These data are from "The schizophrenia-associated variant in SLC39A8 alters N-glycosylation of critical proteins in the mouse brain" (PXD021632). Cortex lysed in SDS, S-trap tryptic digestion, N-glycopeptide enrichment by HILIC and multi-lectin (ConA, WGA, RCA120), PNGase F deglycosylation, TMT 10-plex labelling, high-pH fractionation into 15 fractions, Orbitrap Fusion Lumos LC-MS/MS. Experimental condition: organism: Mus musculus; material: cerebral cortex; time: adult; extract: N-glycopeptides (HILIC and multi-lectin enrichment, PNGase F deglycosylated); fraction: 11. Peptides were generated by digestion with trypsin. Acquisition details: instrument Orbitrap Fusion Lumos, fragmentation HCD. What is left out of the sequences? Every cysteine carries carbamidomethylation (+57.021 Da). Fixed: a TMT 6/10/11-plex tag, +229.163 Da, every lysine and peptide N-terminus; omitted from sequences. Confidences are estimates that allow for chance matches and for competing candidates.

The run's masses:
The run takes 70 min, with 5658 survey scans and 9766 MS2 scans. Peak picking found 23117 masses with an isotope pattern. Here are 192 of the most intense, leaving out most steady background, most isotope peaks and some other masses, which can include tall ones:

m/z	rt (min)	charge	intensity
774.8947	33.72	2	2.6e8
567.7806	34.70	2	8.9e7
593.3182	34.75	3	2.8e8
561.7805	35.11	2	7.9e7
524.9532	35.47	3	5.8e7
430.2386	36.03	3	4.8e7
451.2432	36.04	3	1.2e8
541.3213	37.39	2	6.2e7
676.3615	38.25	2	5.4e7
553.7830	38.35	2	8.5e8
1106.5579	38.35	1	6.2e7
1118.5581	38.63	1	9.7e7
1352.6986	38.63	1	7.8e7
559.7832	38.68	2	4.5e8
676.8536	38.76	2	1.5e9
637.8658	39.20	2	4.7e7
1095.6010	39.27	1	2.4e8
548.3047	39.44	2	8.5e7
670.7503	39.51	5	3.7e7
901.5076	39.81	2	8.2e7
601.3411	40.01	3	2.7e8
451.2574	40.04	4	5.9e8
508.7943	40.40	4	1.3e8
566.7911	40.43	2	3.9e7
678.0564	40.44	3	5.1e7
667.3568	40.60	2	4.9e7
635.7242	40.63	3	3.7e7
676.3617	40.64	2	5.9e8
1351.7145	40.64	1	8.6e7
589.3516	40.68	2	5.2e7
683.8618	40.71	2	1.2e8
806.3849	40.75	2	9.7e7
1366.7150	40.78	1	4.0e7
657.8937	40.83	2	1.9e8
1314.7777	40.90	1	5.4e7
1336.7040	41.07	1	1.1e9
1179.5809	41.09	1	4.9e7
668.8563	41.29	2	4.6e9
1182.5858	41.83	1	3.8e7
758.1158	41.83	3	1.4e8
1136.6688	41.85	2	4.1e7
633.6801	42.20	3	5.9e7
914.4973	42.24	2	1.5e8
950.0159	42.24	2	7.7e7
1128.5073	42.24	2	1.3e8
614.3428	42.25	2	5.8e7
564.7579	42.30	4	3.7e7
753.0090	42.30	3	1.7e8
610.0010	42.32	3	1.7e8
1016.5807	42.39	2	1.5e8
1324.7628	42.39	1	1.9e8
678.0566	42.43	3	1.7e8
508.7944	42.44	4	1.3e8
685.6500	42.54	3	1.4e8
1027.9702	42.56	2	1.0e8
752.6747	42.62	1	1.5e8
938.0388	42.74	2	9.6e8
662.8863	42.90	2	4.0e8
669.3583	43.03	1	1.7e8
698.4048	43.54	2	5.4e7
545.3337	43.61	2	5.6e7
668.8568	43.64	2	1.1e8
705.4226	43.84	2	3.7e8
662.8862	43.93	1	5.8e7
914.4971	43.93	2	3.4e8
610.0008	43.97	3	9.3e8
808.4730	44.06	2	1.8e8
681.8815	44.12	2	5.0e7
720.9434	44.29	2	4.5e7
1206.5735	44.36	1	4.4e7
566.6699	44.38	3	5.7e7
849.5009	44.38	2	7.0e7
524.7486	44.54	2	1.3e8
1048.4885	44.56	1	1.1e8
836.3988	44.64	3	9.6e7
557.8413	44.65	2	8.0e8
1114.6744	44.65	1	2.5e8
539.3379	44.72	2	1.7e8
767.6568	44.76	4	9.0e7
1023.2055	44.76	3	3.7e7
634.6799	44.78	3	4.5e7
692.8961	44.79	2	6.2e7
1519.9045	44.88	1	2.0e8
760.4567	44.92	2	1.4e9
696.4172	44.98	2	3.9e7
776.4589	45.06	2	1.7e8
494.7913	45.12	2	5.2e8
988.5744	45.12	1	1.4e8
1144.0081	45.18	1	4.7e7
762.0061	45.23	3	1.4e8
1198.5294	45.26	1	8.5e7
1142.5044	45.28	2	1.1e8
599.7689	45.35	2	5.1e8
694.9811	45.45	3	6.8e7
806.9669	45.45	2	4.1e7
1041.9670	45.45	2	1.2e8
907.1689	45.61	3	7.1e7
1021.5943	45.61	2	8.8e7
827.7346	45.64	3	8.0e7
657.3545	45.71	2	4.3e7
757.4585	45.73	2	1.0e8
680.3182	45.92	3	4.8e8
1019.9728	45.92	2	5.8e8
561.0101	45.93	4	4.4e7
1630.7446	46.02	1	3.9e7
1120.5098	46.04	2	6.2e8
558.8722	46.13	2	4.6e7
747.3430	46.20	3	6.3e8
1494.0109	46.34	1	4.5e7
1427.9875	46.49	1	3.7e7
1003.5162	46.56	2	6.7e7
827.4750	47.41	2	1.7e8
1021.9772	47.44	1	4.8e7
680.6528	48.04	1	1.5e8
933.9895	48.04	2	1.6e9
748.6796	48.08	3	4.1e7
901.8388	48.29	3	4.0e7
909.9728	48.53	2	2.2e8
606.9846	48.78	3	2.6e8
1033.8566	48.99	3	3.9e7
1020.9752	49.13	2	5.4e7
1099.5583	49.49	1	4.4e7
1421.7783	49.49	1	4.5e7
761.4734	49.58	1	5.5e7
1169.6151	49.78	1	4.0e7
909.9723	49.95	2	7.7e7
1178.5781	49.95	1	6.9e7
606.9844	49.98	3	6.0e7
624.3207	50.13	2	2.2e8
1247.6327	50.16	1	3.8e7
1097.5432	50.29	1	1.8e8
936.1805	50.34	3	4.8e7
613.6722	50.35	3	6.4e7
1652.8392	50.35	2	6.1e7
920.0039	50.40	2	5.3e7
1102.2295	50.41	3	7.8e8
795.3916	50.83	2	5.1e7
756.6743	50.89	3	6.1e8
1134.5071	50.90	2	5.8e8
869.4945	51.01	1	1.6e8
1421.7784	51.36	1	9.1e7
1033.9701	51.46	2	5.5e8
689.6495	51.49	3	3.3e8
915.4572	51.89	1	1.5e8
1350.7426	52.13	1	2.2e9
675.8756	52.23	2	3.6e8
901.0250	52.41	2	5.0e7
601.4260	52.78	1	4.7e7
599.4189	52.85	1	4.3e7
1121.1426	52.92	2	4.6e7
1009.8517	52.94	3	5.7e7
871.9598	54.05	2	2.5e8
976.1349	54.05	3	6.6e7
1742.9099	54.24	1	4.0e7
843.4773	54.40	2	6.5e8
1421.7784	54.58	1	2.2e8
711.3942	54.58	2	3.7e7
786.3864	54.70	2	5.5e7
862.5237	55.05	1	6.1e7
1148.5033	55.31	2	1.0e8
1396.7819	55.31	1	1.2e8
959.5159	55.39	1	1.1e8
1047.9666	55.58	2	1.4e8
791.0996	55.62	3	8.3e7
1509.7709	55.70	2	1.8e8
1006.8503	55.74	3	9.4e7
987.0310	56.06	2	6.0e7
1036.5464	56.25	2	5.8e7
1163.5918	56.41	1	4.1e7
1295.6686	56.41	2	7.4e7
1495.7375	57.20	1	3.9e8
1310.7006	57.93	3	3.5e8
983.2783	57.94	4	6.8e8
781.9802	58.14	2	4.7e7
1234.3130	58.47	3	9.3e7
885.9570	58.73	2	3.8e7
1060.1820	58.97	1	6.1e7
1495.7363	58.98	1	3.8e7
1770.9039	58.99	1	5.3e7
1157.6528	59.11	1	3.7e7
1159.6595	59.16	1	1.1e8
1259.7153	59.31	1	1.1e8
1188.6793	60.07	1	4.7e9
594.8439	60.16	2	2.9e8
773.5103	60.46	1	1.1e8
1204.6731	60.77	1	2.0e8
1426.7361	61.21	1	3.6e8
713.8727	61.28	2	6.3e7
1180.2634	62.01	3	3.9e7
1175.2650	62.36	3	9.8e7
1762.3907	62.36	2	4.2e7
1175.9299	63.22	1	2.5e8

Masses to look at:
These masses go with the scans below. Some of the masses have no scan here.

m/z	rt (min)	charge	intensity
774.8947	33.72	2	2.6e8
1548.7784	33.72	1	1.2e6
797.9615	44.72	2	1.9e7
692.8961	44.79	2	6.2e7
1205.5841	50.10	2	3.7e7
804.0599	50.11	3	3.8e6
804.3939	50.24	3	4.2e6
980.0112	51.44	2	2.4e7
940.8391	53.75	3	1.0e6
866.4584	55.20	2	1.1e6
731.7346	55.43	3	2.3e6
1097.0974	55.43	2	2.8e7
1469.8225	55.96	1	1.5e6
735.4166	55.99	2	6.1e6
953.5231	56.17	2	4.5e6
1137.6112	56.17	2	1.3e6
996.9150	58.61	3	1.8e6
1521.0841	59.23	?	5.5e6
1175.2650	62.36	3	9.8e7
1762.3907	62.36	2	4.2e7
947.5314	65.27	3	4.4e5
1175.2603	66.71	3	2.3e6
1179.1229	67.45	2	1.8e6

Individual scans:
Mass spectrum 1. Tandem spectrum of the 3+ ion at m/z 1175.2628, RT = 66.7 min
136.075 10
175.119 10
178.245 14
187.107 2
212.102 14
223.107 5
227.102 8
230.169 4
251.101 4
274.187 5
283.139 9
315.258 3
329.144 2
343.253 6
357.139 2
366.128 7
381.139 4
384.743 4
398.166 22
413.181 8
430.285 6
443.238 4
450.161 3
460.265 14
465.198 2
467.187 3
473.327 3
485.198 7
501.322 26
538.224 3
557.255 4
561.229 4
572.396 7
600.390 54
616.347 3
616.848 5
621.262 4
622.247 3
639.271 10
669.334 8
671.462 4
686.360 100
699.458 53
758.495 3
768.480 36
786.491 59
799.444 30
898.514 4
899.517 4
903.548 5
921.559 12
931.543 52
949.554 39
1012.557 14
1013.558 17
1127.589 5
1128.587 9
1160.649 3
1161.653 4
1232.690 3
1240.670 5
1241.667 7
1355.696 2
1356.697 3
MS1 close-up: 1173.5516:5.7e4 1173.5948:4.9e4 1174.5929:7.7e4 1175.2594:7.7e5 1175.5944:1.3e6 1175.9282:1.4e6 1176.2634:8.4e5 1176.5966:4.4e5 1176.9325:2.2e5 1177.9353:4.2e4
Explained peaks: y(1)+ (175.119), y(2)+ (274.187), y(3)+ (460.265), y(5)+ (686.360), y(6)+ (799.444), y(7)+ (898.514), y(8)+ (1012.557), y(9)+ (1127.589), y(10)+ (1240.670), y(11)+ (1355.696), b(1)+ (343.253), b(2)+ (430.285), b(3)+ (501.322), b(4)+ (600.390), b(5)+ (699.458), b(6)+ (786.491), b(7)+ (949.554), b(9)+ (1160.649), y(3)-NH3+ (443.238), y(5)-NH3+ (669.334), b(6)-H2O+ (768.480), b(7)-H2O+ (931.543), a(1)+ (315.258), a(3)+ (473.327), a(4)+ (572.396), a(5)+ (671.462), a(6)+ (758.495), a(7)+ (921.559), int VS (187.107), int PN (212.102), int SY-CO (223.107), int PE (227.102), int SY (251.101), int PNA (283.139), int DNV (329.144), int SYD (366.128), int PNAD (398.166), int PEW (413.181), int VSYD (465.198), int PNADS (485.198), imm(Y) (136.075), cleaved tag (230.169), y(7)+ isotope (899.517), y(8)+ isotope (1013.558), b(9)+ isotope (1161.653), y(11)+ isotope (1356.697)
Peptide: LSAVVSYPNADSATVSYDVDLDNVLPEWVR, probability 0.99

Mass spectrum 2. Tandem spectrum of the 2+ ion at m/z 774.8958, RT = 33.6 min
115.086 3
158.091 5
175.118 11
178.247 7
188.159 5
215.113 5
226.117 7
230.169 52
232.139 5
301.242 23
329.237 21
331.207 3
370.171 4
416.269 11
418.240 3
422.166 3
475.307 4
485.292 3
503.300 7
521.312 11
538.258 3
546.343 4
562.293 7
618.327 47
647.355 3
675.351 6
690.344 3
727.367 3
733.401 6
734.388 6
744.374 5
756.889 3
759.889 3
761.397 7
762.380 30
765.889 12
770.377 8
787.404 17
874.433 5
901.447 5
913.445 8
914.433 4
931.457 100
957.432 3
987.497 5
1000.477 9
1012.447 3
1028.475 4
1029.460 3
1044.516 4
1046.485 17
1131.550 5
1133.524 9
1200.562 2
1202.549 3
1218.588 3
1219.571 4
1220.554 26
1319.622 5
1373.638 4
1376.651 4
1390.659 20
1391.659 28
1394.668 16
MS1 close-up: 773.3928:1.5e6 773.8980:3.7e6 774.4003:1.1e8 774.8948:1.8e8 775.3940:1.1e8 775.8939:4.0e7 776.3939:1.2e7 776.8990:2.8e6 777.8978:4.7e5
Explained peaks: y(1)+ (175.118), y(2)+ (232.139), y(3)+ (331.207), y(4)+ (418.240), y(6)+ (562.293), y(7)+ (690.344), y(8)+ (787.404), y(9)+ (874.433), y(10)+ (931.457), y(11)+ (1046.485), y(12)+ (1133.524), y(13)+ (1220.554), b(1)+ (329.237), b(2)+ (416.269), b(3)+ (503.300), b(4)+ (618.327), b(5)+ (675.351), b(6)+ (762.380), b(8)+ (987.497), b(9)+ (1044.516), b(10)+ (1131.550), b(11)+ (1218.588), y(1)-NH3+ (158.091), y(2)-NH3+ (215.113), y(8)-NH3+ (770.377), y(10)-H2O+ (913.445), y(10)-NH3+ (914.433), y(11)-H2O+ (1028.475), y(11)-NH3+ (1029.460), y(13)-H2O+ (1202.549), b(3)-H2O+ (485.292), b(6)-H2O+ (744.374), b(11)-H2O+ (1200.562), a(1)+ (301.242), a(3)+ (475.307), a(5)+ (647.355), a(6)+ (734.388), precursor-H2O++ (765.889), int PQ (226.117), int GSPQ (370.171), cleaved tag (230.169)
Peptide: VSSN[Deamidated]GSPQGSSVGR, probability 0.99

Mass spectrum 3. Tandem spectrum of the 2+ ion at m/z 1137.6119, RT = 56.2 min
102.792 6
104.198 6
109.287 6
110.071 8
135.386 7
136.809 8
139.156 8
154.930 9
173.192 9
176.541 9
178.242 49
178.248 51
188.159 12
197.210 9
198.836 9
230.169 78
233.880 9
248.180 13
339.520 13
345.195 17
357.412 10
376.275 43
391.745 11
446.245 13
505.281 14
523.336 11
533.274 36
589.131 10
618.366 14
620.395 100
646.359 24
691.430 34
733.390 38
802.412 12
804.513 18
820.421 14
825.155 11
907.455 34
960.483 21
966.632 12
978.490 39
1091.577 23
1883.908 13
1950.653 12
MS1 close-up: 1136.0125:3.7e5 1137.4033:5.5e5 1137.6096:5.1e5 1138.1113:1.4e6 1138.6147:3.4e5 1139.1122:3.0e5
Explained peaks: y(1)+ (376.275), y(3)+ (620.395), y(4)+ (691.430), y(5)+ (804.513), b(1)+ (345.195), b(2)+ (446.245), b(3)+ (533.274), b(4)+ (646.359), b(5)+ (733.390), b(6)+ (820.421), b(7)+ (907.455), b(8)+ (978.490), b(9)+ (1091.577), b(6)-H2O+ (802.412), b(8)-H2O+ (960.483), a(3)+ (505.281), a(4)+ (618.366), cleaved tag (230.169)
Peptide: N[Deamidated]TSLSSSAIYTDLAPFK, probability 0.99

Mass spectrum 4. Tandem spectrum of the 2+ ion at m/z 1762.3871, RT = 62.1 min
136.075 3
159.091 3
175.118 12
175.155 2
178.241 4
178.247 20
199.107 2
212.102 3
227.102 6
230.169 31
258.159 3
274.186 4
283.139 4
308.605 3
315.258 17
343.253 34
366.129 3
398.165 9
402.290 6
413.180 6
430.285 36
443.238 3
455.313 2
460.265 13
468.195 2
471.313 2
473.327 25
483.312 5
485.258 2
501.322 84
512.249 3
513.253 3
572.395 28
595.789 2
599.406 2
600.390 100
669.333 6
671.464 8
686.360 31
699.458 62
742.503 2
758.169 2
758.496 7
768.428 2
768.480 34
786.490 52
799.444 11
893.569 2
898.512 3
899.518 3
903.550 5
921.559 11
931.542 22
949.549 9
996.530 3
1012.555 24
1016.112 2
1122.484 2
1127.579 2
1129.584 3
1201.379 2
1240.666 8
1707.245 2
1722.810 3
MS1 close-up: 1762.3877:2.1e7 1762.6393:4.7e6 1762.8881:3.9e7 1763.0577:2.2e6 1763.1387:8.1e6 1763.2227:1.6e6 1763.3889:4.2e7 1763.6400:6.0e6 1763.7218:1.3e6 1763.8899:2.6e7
The same neutral mass as scan 1, in a different charge state, but 5 min earlier. Recurring here: scan 1's y(2)+, y(3)+, y(5)+, y(6)+, y(7)+, y(8)+, y(9)+ and y(10)+.
Explained peaks: y(1)+ (175.118), y(2)+ (274.186), y(3)+ (460.265), y(5)+ (686.360), y(6)+ (799.444), y(7)+ (898.512), y(8)+ (1012.555), y(9)+ (1127.579), y(10)+ (1240.666), b(1)+ (343.253), b(2)+ (430.285), b(3)+ (501.322), b(4)+ (600.390), b(5)+ (699.458), b(6)+ (786.490), b(7)+ (949.549), y(3)-NH3+ (443.238), y(5)-NH3+ (669.333), b(3)-H2O+ (483.312), b(6)-H2O+ (768.480), b(7)-H2O+ (931.542), a(1)+ (315.258), a(2)+ (402.290), a(3)+ (473.327), a(4)+ (572.395), a(5)+ (671.464), a(6)+ (758.496), a(7)+ (921.559), int PE-CO (199.107), int PN (212.102), int PE (227.102), int PNA (283.139), int SYD (366.129), int PNAD (398.165), int PEW (413.180), int PEWV (512.249), imm(Y) (136.075), imm(W) (159.091), cleaved tag (230.169), y(7)+ isotope (899.518)
Peptide: LSAVVSYPNADSATVSYDVDLDNVLPEWVR, probability 0.99

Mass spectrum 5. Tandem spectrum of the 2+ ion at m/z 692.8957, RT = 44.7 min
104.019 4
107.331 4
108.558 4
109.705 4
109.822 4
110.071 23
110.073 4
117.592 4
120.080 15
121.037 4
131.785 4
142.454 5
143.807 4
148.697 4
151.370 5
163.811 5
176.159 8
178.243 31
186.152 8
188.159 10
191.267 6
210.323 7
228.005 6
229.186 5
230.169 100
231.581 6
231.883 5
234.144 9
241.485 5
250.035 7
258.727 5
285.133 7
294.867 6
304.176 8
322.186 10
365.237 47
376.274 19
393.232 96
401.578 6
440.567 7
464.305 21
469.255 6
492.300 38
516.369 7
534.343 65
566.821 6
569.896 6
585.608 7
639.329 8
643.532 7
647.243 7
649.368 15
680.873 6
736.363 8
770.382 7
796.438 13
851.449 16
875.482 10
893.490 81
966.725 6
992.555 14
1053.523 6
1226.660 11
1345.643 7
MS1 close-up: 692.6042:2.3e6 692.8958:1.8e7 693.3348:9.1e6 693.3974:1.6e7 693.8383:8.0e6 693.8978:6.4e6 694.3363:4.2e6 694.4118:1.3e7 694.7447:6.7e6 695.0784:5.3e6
Explained peaks: y(1)+ (376.274), y(3)+ (534.343), y(4)+ (649.368), y(5)+ (796.438), y(6)+ (893.490), y(7)+ (992.555), b(1)+ (393.232), b(2)+ (492.300), b(5)+ (851.449), y(6)-H2O+ (875.482), a(1)+ (365.237), a(2)+ (464.305), imm(F) (120.080), cleaved tag (230.169)
Peptide: YVPFN[Deamidated]GTK, probability 0.99

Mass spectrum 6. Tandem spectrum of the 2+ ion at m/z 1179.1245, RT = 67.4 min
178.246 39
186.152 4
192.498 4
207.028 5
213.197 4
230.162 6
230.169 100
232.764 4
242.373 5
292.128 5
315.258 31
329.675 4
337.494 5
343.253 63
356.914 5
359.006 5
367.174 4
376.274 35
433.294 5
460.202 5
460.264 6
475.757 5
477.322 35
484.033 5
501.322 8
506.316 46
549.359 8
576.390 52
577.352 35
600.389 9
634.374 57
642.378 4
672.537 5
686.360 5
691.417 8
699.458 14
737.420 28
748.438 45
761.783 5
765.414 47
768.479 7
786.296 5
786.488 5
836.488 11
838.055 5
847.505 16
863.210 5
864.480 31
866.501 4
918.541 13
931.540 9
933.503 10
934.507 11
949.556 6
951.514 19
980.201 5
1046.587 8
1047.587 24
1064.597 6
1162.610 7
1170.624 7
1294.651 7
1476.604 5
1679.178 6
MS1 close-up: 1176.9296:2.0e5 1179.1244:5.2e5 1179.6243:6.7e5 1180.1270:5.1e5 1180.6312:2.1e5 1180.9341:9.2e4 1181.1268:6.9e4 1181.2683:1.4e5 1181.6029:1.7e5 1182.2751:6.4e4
Explained peaks: y(1)+ (376.274), y(2)+ (477.322), y(3)+ (576.390), y(4)+ (691.417), y(5)+ (748.438), y(6)+ (847.505), y(7)+ (918.541), y(8)+ (1047.587), y(9)+ (1162.610), b(1)+ (343.253), b(2)+ (506.316), b(3)+ (577.352), b(4)+ (634.374), b(5)+ (765.414), b(6)+ (864.480), b(7)+ (951.514), b(8)+ (1064.597), b(7)-H2O+ (933.503), b(8)-H2O+ (1046.587), a(1)+ (315.258), a(3)+ (549.359), a(5)+ (737.420), a(6)+ (836.488), int YAG (292.128), cleaved tag (230.169), b(7)-H2O+ isotope (934.507)
Peptide: IYAGMVSLMDEAVGN[Deamidated]VTK, probability 0.99

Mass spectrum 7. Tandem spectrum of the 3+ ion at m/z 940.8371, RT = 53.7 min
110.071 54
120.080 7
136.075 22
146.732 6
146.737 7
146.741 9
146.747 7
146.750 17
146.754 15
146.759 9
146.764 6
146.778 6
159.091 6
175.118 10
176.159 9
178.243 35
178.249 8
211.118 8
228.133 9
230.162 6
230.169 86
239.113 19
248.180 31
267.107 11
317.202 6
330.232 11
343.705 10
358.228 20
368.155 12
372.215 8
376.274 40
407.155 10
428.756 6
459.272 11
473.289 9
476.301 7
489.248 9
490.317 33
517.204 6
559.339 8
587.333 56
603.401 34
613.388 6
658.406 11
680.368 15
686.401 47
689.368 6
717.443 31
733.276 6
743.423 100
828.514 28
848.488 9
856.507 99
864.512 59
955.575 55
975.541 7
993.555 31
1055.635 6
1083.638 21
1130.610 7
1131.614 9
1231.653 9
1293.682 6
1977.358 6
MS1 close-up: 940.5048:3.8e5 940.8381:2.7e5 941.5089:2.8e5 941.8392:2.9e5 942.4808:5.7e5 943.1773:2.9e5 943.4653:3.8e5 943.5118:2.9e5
Explained peaks: y(1)+ (376.274), y(2)+ (490.317), y(3)+ (603.401), y(4)+ (717.443), y(5)+ (864.512), y(6)+ (993.555), y(7)+ (1130.610), y(8)+ (1231.653), b(1)+ (358.228), b(2)+ (459.272), b(3)+ (587.333), b(4)+ (686.401), b(5)+ (743.423), b(6)+ (856.507), b(7)+ (955.575), b(8)+ (1083.638), y(2)-NH3+ (473.289), y(6)-H2O+ (975.541), a(1)+ (330.232), a(3)+ (559.339), a(4)+ (658.406), a(6)+ (828.514), a(8)+ (1055.635), int TH-CO (211.118), int QV (228.133), int TH (239.113), int HE (267.107), int THE (368.155), int YGAN[Deamidated] (407.155), int FNLN (489.248), imm(H) (110.071), imm(F) (120.080), imm(Y) (136.075), cleaved tag (230.169), y(7)+ isotope (1131.614)
Peptide: QTQVGIVQYGAN[Deamidated]VTHEFNLNK via the M+1 peak, probability 0.90

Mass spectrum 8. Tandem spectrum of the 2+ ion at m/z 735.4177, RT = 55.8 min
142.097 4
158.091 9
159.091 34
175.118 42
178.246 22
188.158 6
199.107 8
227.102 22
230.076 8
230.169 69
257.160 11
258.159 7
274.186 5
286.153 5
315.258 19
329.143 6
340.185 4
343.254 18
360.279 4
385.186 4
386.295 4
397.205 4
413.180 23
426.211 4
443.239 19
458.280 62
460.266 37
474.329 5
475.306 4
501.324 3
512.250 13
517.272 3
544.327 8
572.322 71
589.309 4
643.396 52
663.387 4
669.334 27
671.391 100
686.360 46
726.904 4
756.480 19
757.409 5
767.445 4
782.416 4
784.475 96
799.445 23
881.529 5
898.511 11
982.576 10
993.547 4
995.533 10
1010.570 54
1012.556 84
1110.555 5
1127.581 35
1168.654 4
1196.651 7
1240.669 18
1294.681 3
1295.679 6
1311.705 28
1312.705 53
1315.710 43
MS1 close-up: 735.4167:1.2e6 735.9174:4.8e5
Against scan 4, this peptide measures about 2053.94 Da lighter. The peaks in common include scan 4's y(1)+, y(2)+, y(3)+, y(5)+, y(6)+, y(7)+, y(8)+ and y(9)+.
Explained peaks: y(1)+ (175.118), y(2)+ (274.186), y(3)+ (460.266), y(4)+ (589.309), y(5)+ (686.360), y(6)+ (799.445), y(7)+ (898.511), y(8)+ (1012.556), y(9)+ (1127.581), b(1)+ (343.254), b(2)+ (458.280), b(3)+ (572.322), b(4)+ (671.391), b(5)+ (784.475), b(6)+ (881.529), b(7)+ (1010.570), b(8)+ (1196.651), y(1)-NH3+ (158.091), y(2)-NH3+ (257.160), y(3)-NH3+ (443.239), y(5)-NH3+ (669.334), y(6)-NH3+ (782.416), y(8)-NH3+ (995.533), y(9)-NH3+ (1110.555), b(5)-NH3+ (767.445), b(7)-NH3+ (993.547), a(1)+ (315.258), a(3)+ (544.327), a(4)+ (643.396), a(5)+ (756.480), a(7)+ (982.576), a(8)+ (1168.654), precursor-NH3++ (726.904), int PE-CO (199.107), int PE (227.102), int DN (230.076), int WV-CO (258.159), int WV (286.153), int DNV (329.143), int LPE (340.185), int PEW (413.180), int PEWV (512.250), imm(W) (159.091), cleaved tag (230.169)
Peptide: LDNVLPEWVR, probability 0.99

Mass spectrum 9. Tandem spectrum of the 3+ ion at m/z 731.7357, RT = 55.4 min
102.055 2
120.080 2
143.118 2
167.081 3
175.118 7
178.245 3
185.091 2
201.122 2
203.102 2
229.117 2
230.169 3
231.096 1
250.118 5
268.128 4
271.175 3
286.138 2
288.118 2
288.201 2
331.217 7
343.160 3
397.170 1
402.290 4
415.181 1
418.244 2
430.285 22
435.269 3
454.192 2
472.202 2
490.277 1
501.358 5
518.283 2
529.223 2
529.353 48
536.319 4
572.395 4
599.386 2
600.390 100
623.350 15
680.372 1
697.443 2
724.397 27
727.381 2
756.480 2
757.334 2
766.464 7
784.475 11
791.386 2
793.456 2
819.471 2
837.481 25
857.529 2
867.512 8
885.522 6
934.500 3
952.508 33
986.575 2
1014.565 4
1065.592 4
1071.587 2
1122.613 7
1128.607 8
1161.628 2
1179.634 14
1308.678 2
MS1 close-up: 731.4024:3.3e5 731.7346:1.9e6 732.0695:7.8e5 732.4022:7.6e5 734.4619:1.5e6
Explained peaks: y(1)+ (175.118), y(2)+ (288.201), y(3)+ (435.269), y(4)+ (536.319), y(5)+ (623.350), y(6)+ (724.397), y(7)+ (837.481), y(8)+ (952.508), y(9)+ (1065.592), y(10)+ (1122.613), y(11)+ (1179.634), y(12)+ (1308.678), b(1)+ (331.217), b(2)+ (430.285), b(3)+ (529.353), b(4)+ (600.390), b(5)+ (697.443), b(6)+ (784.475), b(7)+ (885.522), b(8)+ (1014.565), b(9)+ (1071.587), b(10)+ (1128.607), y(2)-NH3+ (271.175), y(3)-NH3+ (418.244), y(7)-H2O+ (819.471), y(8)-H2O+ (934.500), y(11)-H2O+ (1161.628), b(6)-H2O+ (766.464), b(7)-H2O+ (867.512), a(2)+ (402.290), a(3)+ (501.358), a(4)+ (572.395), a(6)+ (756.480), a(7)+ (857.529), a(8)+ (986.575), int PS-H2O (167.081), int PS (185.091), int LN[Deamidated]-CO (201.122), int TE-CO (203.102), int LN[Deamidated] (229.117), int TE (231.096), int PST-H2O (268.128), int PST (286.138), int TEG (288.118), int GGLN[Deamidated] (343.160), int PSTE (415.181), int PSTEG (472.202), int PSTEGG (529.223), imm(E) (102.055), imm(F) (120.080), cleaved tag (230.169)
Peptide: TVVAPSTEGGLN[Deamidated]LTSTFLR, probability 0.99

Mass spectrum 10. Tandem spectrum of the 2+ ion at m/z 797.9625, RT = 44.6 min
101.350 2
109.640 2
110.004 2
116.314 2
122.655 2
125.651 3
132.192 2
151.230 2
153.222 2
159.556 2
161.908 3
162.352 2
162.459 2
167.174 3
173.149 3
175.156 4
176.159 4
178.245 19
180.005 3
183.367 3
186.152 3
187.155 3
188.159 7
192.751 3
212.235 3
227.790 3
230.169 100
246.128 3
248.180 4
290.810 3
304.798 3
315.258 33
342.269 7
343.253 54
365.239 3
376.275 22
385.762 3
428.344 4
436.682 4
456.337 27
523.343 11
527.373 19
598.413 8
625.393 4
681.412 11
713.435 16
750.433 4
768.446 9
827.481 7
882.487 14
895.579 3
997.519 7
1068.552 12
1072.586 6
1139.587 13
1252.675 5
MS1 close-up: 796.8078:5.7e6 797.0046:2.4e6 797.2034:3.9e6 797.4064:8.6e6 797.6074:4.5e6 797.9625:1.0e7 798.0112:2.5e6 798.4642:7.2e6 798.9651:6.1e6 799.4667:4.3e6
Explained peaks: y(1)+ (376.275), y(2)+ (523.343), y(4)+ (681.412), y(5)+ (768.446), y(6)+ (882.487), y(7)+ (997.519), y(8)+ (1068.552), y(9)+ (1139.587), y(10)+ (1252.675), b(1)+ (343.253), b(2)+ (456.337), b(3)+ (527.373), b(4)+ (598.413), b(5)+ (713.435), b(6)+ (827.481), b(9)+ (1072.586), y(5)-H2O+ (750.433), a(1)+ (315.258), a(2)+ (428.344), cleaved tag (230.169)
Peptide: IIAAN[Deamidated]NSGTFK, probability 0.99

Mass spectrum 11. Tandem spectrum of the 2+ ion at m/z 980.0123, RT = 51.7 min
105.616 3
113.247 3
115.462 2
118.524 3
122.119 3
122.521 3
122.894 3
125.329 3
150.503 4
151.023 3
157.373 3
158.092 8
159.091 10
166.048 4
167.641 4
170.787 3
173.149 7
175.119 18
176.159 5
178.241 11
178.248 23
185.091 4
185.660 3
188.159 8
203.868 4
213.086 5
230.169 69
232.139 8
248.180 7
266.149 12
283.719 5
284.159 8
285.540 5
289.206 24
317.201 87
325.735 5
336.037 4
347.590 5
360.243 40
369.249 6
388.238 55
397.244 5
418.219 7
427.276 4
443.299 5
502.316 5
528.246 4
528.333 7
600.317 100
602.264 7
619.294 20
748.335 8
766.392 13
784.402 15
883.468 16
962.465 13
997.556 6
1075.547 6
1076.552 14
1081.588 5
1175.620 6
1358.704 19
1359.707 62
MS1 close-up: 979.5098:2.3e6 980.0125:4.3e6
Explained peaks: y(1)+ (175.119), y(2)+ (232.139), y(3)+ (418.219), y(5)+ (619.294), y(6)+ (748.335), y(8)+ (962.465), y(9)+ (1075.547), y(12)+ (1358.704), b(1)+ (317.201), b(2)+ (388.238), b(4)+ (600.317), b(6)+ (784.402), b(7)+ (883.468), y(1)-NH3+ (158.092), y(5)-NH3+ (602.264), b(6)-H2O+ (766.392), a(1)+ (289.206), a(2)+ (360.243), int PS (185.091), int PD (213.086), int PSV-H2O (266.149), int PSV (284.159), int PSVI (397.244), imm(W) (159.091), cleaved tag (230.169), y(9)+ isotope (1076.552), y(12)+ isotope (1359.707)
Peptide: SAPDPSVITLENSWGR via the M+1 peak, probability 0.99

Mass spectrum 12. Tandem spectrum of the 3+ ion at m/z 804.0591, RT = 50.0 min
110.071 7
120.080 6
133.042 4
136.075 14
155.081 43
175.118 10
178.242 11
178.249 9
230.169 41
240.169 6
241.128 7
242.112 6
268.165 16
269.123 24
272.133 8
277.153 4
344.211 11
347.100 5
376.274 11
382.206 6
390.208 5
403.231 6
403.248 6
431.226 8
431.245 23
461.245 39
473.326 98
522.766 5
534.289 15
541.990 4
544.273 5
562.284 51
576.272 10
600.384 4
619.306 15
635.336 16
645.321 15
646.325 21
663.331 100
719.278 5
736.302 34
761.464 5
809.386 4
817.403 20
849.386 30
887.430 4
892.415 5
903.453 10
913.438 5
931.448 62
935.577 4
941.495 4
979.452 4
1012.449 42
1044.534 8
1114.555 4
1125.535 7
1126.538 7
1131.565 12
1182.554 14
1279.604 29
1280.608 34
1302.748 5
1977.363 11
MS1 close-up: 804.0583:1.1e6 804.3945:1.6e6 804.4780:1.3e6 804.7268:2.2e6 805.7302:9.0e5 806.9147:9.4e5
Explained peaks: y(1)+ (175.118), y(3)+ (390.208), y(4)+ (461.245), y(5)+ (576.272), y(6)+ (736.302), y(7)+ (849.386), y(8)+ (1012.449), y(9)+ (1125.535), y(10)+ (1182.554), y(11)+ (1279.604), b(1)+ (344.211), b(2)+ (431.245), b(3)+ (562.284), b(4)+ (663.331), b(6)+ (817.403), b(7)+ (931.448), b(8)+ (1044.534), b(9)+ (1131.565), y(2)-NH3+ (272.133), y(6)-NH3+ (719.278), b(3)-H2O+ (544.273), b(4)-H2O+ (645.321), b(7)-H2O+ (913.438), a(2)+ (403.248), a(3)+ (534.289), a(4)+ (635.336), a(7)+ (903.453), int PG (155.081), int SPG (242.112), int PGI (268.165), int PGN (269.123), int IY (277.153), int CN[Deamidated]A (347.100), int PGNL (382.206), int PGIY (431.226), imm(C(cam)) (133.042), imm(Y) (136.075), cleaved tag (230.169), y(9)+ isotope (1126.538), y(11)+ isotope (1280.608)
Peptide: NSMTPGNLSPGIYLCN[Deamidated]ATNR, probability 0.99

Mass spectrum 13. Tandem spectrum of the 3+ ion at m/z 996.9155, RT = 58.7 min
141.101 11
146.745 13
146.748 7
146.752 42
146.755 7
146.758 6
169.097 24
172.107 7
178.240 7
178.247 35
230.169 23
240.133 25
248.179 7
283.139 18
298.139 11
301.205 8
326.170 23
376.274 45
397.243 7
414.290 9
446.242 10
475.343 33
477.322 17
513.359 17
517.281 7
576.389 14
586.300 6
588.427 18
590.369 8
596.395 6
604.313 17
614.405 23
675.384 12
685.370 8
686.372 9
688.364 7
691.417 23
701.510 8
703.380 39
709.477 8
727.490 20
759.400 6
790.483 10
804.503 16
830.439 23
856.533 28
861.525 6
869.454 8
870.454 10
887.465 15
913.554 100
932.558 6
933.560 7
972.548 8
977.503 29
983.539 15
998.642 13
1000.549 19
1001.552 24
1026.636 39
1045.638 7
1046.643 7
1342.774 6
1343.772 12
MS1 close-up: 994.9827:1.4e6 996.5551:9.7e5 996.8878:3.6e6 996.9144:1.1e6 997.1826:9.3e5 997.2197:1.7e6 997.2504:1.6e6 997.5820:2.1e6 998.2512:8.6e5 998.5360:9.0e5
Explained peaks: y(1)+ (376.274), y(2)+ (477.322), y(3)+ (576.389), y(4)+ (691.417), y(5)+ (804.503), y(6)+ (932.558), y(7)+ (1045.638), y(10)+ (1342.774), b(1)+ (301.205), b(2)+ (414.290), b(3)+ (513.359), b(4)+ (614.405), b(5)+ (727.490), b(6)+ (856.533), b(7)+ (913.554), b(8)+ (1026.636), b(4)-H2O+ (596.395), b(5)-H2O+ (709.477), a(8)+ (998.642), int PAA (240.133), int PGQ (283.139), int PAE (298.139), cleaved tag (230.169), y(6)+ isotope (933.560), y(7)+ isotope (1046.643)
Peptide: ALVTLEGIPAAVPGQPAELQLN[Deamidated]VTK, probability 0.99

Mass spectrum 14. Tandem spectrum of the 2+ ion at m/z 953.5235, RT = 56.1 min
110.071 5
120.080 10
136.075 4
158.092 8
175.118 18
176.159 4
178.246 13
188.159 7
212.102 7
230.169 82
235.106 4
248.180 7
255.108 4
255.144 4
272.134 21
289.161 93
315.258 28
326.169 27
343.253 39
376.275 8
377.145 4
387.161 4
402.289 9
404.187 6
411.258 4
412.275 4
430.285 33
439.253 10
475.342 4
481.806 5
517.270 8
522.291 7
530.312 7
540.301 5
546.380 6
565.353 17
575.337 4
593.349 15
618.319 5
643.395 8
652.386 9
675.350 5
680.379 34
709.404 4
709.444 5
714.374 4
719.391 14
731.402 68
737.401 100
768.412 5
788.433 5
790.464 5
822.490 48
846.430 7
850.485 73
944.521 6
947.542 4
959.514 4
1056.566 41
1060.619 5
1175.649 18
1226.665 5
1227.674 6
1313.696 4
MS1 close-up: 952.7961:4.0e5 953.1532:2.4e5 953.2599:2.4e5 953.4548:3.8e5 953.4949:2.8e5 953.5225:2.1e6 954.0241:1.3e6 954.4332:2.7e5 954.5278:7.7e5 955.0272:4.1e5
Explained peaks: y(1)+ (175.118), y(2)+ (289.161), y(3)+ (404.187), y(4)+ (517.270), y(5)+ (618.319), y(6)+ (731.402), y(7)+ (846.430), y(8)+ (959.514), y(9)+ (1056.566), y(11)+ (1226.665), y(12)+ (1313.696), b(1)+ (343.253), b(2)+ (430.285), b(3)+ (593.349), b(4)+ (680.379), b(5)+ (737.401), b(6)+ (850.485), b(7)+ (947.542), b(8)+ (1060.619), b(9)+ (1175.649), y(1)-NH3+ (158.092), y(2)-NH3+ (272.134), y(3)-NH3+ (387.161), y(6)-NH3+ (714.374), b(2)-H2O+ (412.275), b(3)-H2O+ (575.337), b(5)-H2O+ (719.391), a(1)+ (315.258), a(2)+ (402.289), a(3)+ (565.353), a(4)+ (652.386), a(5)+ (709.404), a(6)+ (822.490), precursor-H2O++ (944.521), int PLN[Deamidated] (326.169), int IPLN[Deamidated] (439.253), int PLN[Deamidated]LT (540.301), imm(Y) (136.075), cleaved tag (230.169), y(11)+ isotope (1227.674)
Peptide: LSYSGIPLN[Deamidated]LTLDNR, probability 0.99

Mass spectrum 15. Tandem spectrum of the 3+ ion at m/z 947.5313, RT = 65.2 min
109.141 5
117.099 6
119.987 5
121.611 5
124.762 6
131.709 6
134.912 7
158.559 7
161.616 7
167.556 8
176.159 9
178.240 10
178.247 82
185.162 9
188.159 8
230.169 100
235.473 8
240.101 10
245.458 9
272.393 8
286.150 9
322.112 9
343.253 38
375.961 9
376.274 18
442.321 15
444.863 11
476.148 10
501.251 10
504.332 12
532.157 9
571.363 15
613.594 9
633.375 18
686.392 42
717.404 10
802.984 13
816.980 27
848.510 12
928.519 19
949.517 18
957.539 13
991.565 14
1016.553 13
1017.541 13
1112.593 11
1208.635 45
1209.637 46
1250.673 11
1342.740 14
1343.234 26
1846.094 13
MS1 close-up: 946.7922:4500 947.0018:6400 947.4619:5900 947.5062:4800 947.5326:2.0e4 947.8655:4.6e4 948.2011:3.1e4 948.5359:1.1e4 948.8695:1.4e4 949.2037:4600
Explained peaks: y(1)+ (376.274), y(2)+ (504.332), y(3)+ (633.375), y(8)+ (1208.635), b(1)+ (343.253), b(2)+ (442.321), b(3)+ (571.363), b(4)+ (686.392), b(6)+ (928.519), b(10)++ (816.980), cleaved tag (230.169), y(8)+ isotope (1209.637)
Peptide: LVEDLESFLKPYSVEEQK, probability 0.99

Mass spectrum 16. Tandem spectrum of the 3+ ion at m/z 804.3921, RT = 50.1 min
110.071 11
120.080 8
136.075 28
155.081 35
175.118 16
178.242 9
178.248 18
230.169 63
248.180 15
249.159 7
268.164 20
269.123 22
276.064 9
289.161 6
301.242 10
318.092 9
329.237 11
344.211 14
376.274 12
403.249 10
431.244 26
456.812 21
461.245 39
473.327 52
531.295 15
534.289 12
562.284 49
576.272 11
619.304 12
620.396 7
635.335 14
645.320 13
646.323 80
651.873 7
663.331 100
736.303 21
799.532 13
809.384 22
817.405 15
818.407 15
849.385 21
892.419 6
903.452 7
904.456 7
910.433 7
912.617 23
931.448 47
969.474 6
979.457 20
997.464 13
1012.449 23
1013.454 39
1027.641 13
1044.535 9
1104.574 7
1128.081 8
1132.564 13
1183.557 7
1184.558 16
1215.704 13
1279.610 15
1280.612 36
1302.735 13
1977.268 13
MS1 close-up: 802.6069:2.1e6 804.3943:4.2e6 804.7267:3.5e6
Explained peaks: y(1)+ (175.118), y(2)+ (289.161), y(4)+ (461.245), y(5)+ (576.272), y(6)+ (736.303), y(7)+ (849.385), y(8)+ (1012.449), y(11)+ (1279.610), b(1)+ (344.211), b(2)+ (431.244), b(3)+ (562.284), b(4)+ (663.331), b(6)+ (817.405), b(7)+ (931.448), b(8)+ (1044.535), b(4)-H2O+ (645.320), a(2)+ (403.249), a(3)+ (534.289), a(4)+ (635.335), a(7)+ (903.452), int PG (155.081), int PGI (268.164), int PGN (269.123), int CN[Deamidated] (276.064), imm(Y) (136.075), cleaved tag (230.169), b(4)-H2O+ isotope (646.323), b(6)+ isotope (818.407), a(7)+ isotope (904.456), y(8)+ isotope (1013.454), y(11)+ isotope (1280.612)
Peptide: NSMTPGNLSPGIYLCN[Deamidated]ATNR via the M+1 peak, probability 0.90

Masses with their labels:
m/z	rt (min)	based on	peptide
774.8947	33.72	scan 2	VSSN[Deamidated]GSPQGSSVGR
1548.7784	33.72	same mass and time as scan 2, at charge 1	VSSN[Deamidated]GSPQGSSVGR
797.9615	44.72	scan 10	IIAAN[Deamidated]NSGTFK
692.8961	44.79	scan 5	YVPFN[Deamidated]GTK
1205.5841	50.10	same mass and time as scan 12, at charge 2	NSMTPGNLSPGIYLCN[Deamidated]ATNR
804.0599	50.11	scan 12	NSMTPGNLSPGIYLCN[Deamidated]ATNR
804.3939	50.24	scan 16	NSMTPGNLSPGIYLCN[Deamidated]ATNR via the M+1 peak
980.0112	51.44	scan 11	SAPDPSVITLENSWGR via the M+1 peak
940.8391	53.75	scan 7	QTQVGIVQYGAN[Deamidated]VTHEFNLNK via the M+1 peak
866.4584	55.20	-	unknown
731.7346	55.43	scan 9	TVVAPSTEGGLN[Deamidated]LTSTFLR
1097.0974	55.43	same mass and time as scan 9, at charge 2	TVVAPSTEGGLN[Deamidated]LTSTFLR
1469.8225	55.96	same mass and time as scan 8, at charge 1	LDNVLPEWVR
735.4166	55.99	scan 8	LDNVLPEWVR
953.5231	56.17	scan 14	LSYSGIPLN[Deamidated]LTLDNR
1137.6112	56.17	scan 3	N[Deamidated]TSLSSSAIYTDLAPFK
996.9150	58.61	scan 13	ALVTLEGIPAAVPGQPAELQLN[Deamidated]VTK
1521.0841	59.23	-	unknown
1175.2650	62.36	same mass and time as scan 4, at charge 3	LSAVVSYPNADSATVSYDVDLDNVLPEWVR
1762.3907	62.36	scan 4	LSAVVSYPNADSATVSYDVDLDNVLPEWVR
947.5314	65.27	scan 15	LVEDLESFLKPYSVEEQK
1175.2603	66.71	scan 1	LSAVVSYPNADSATVSYDVDLDNVLPEWVR
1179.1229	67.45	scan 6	IYAGMVSLMDEAVGN[Deamidated]VTK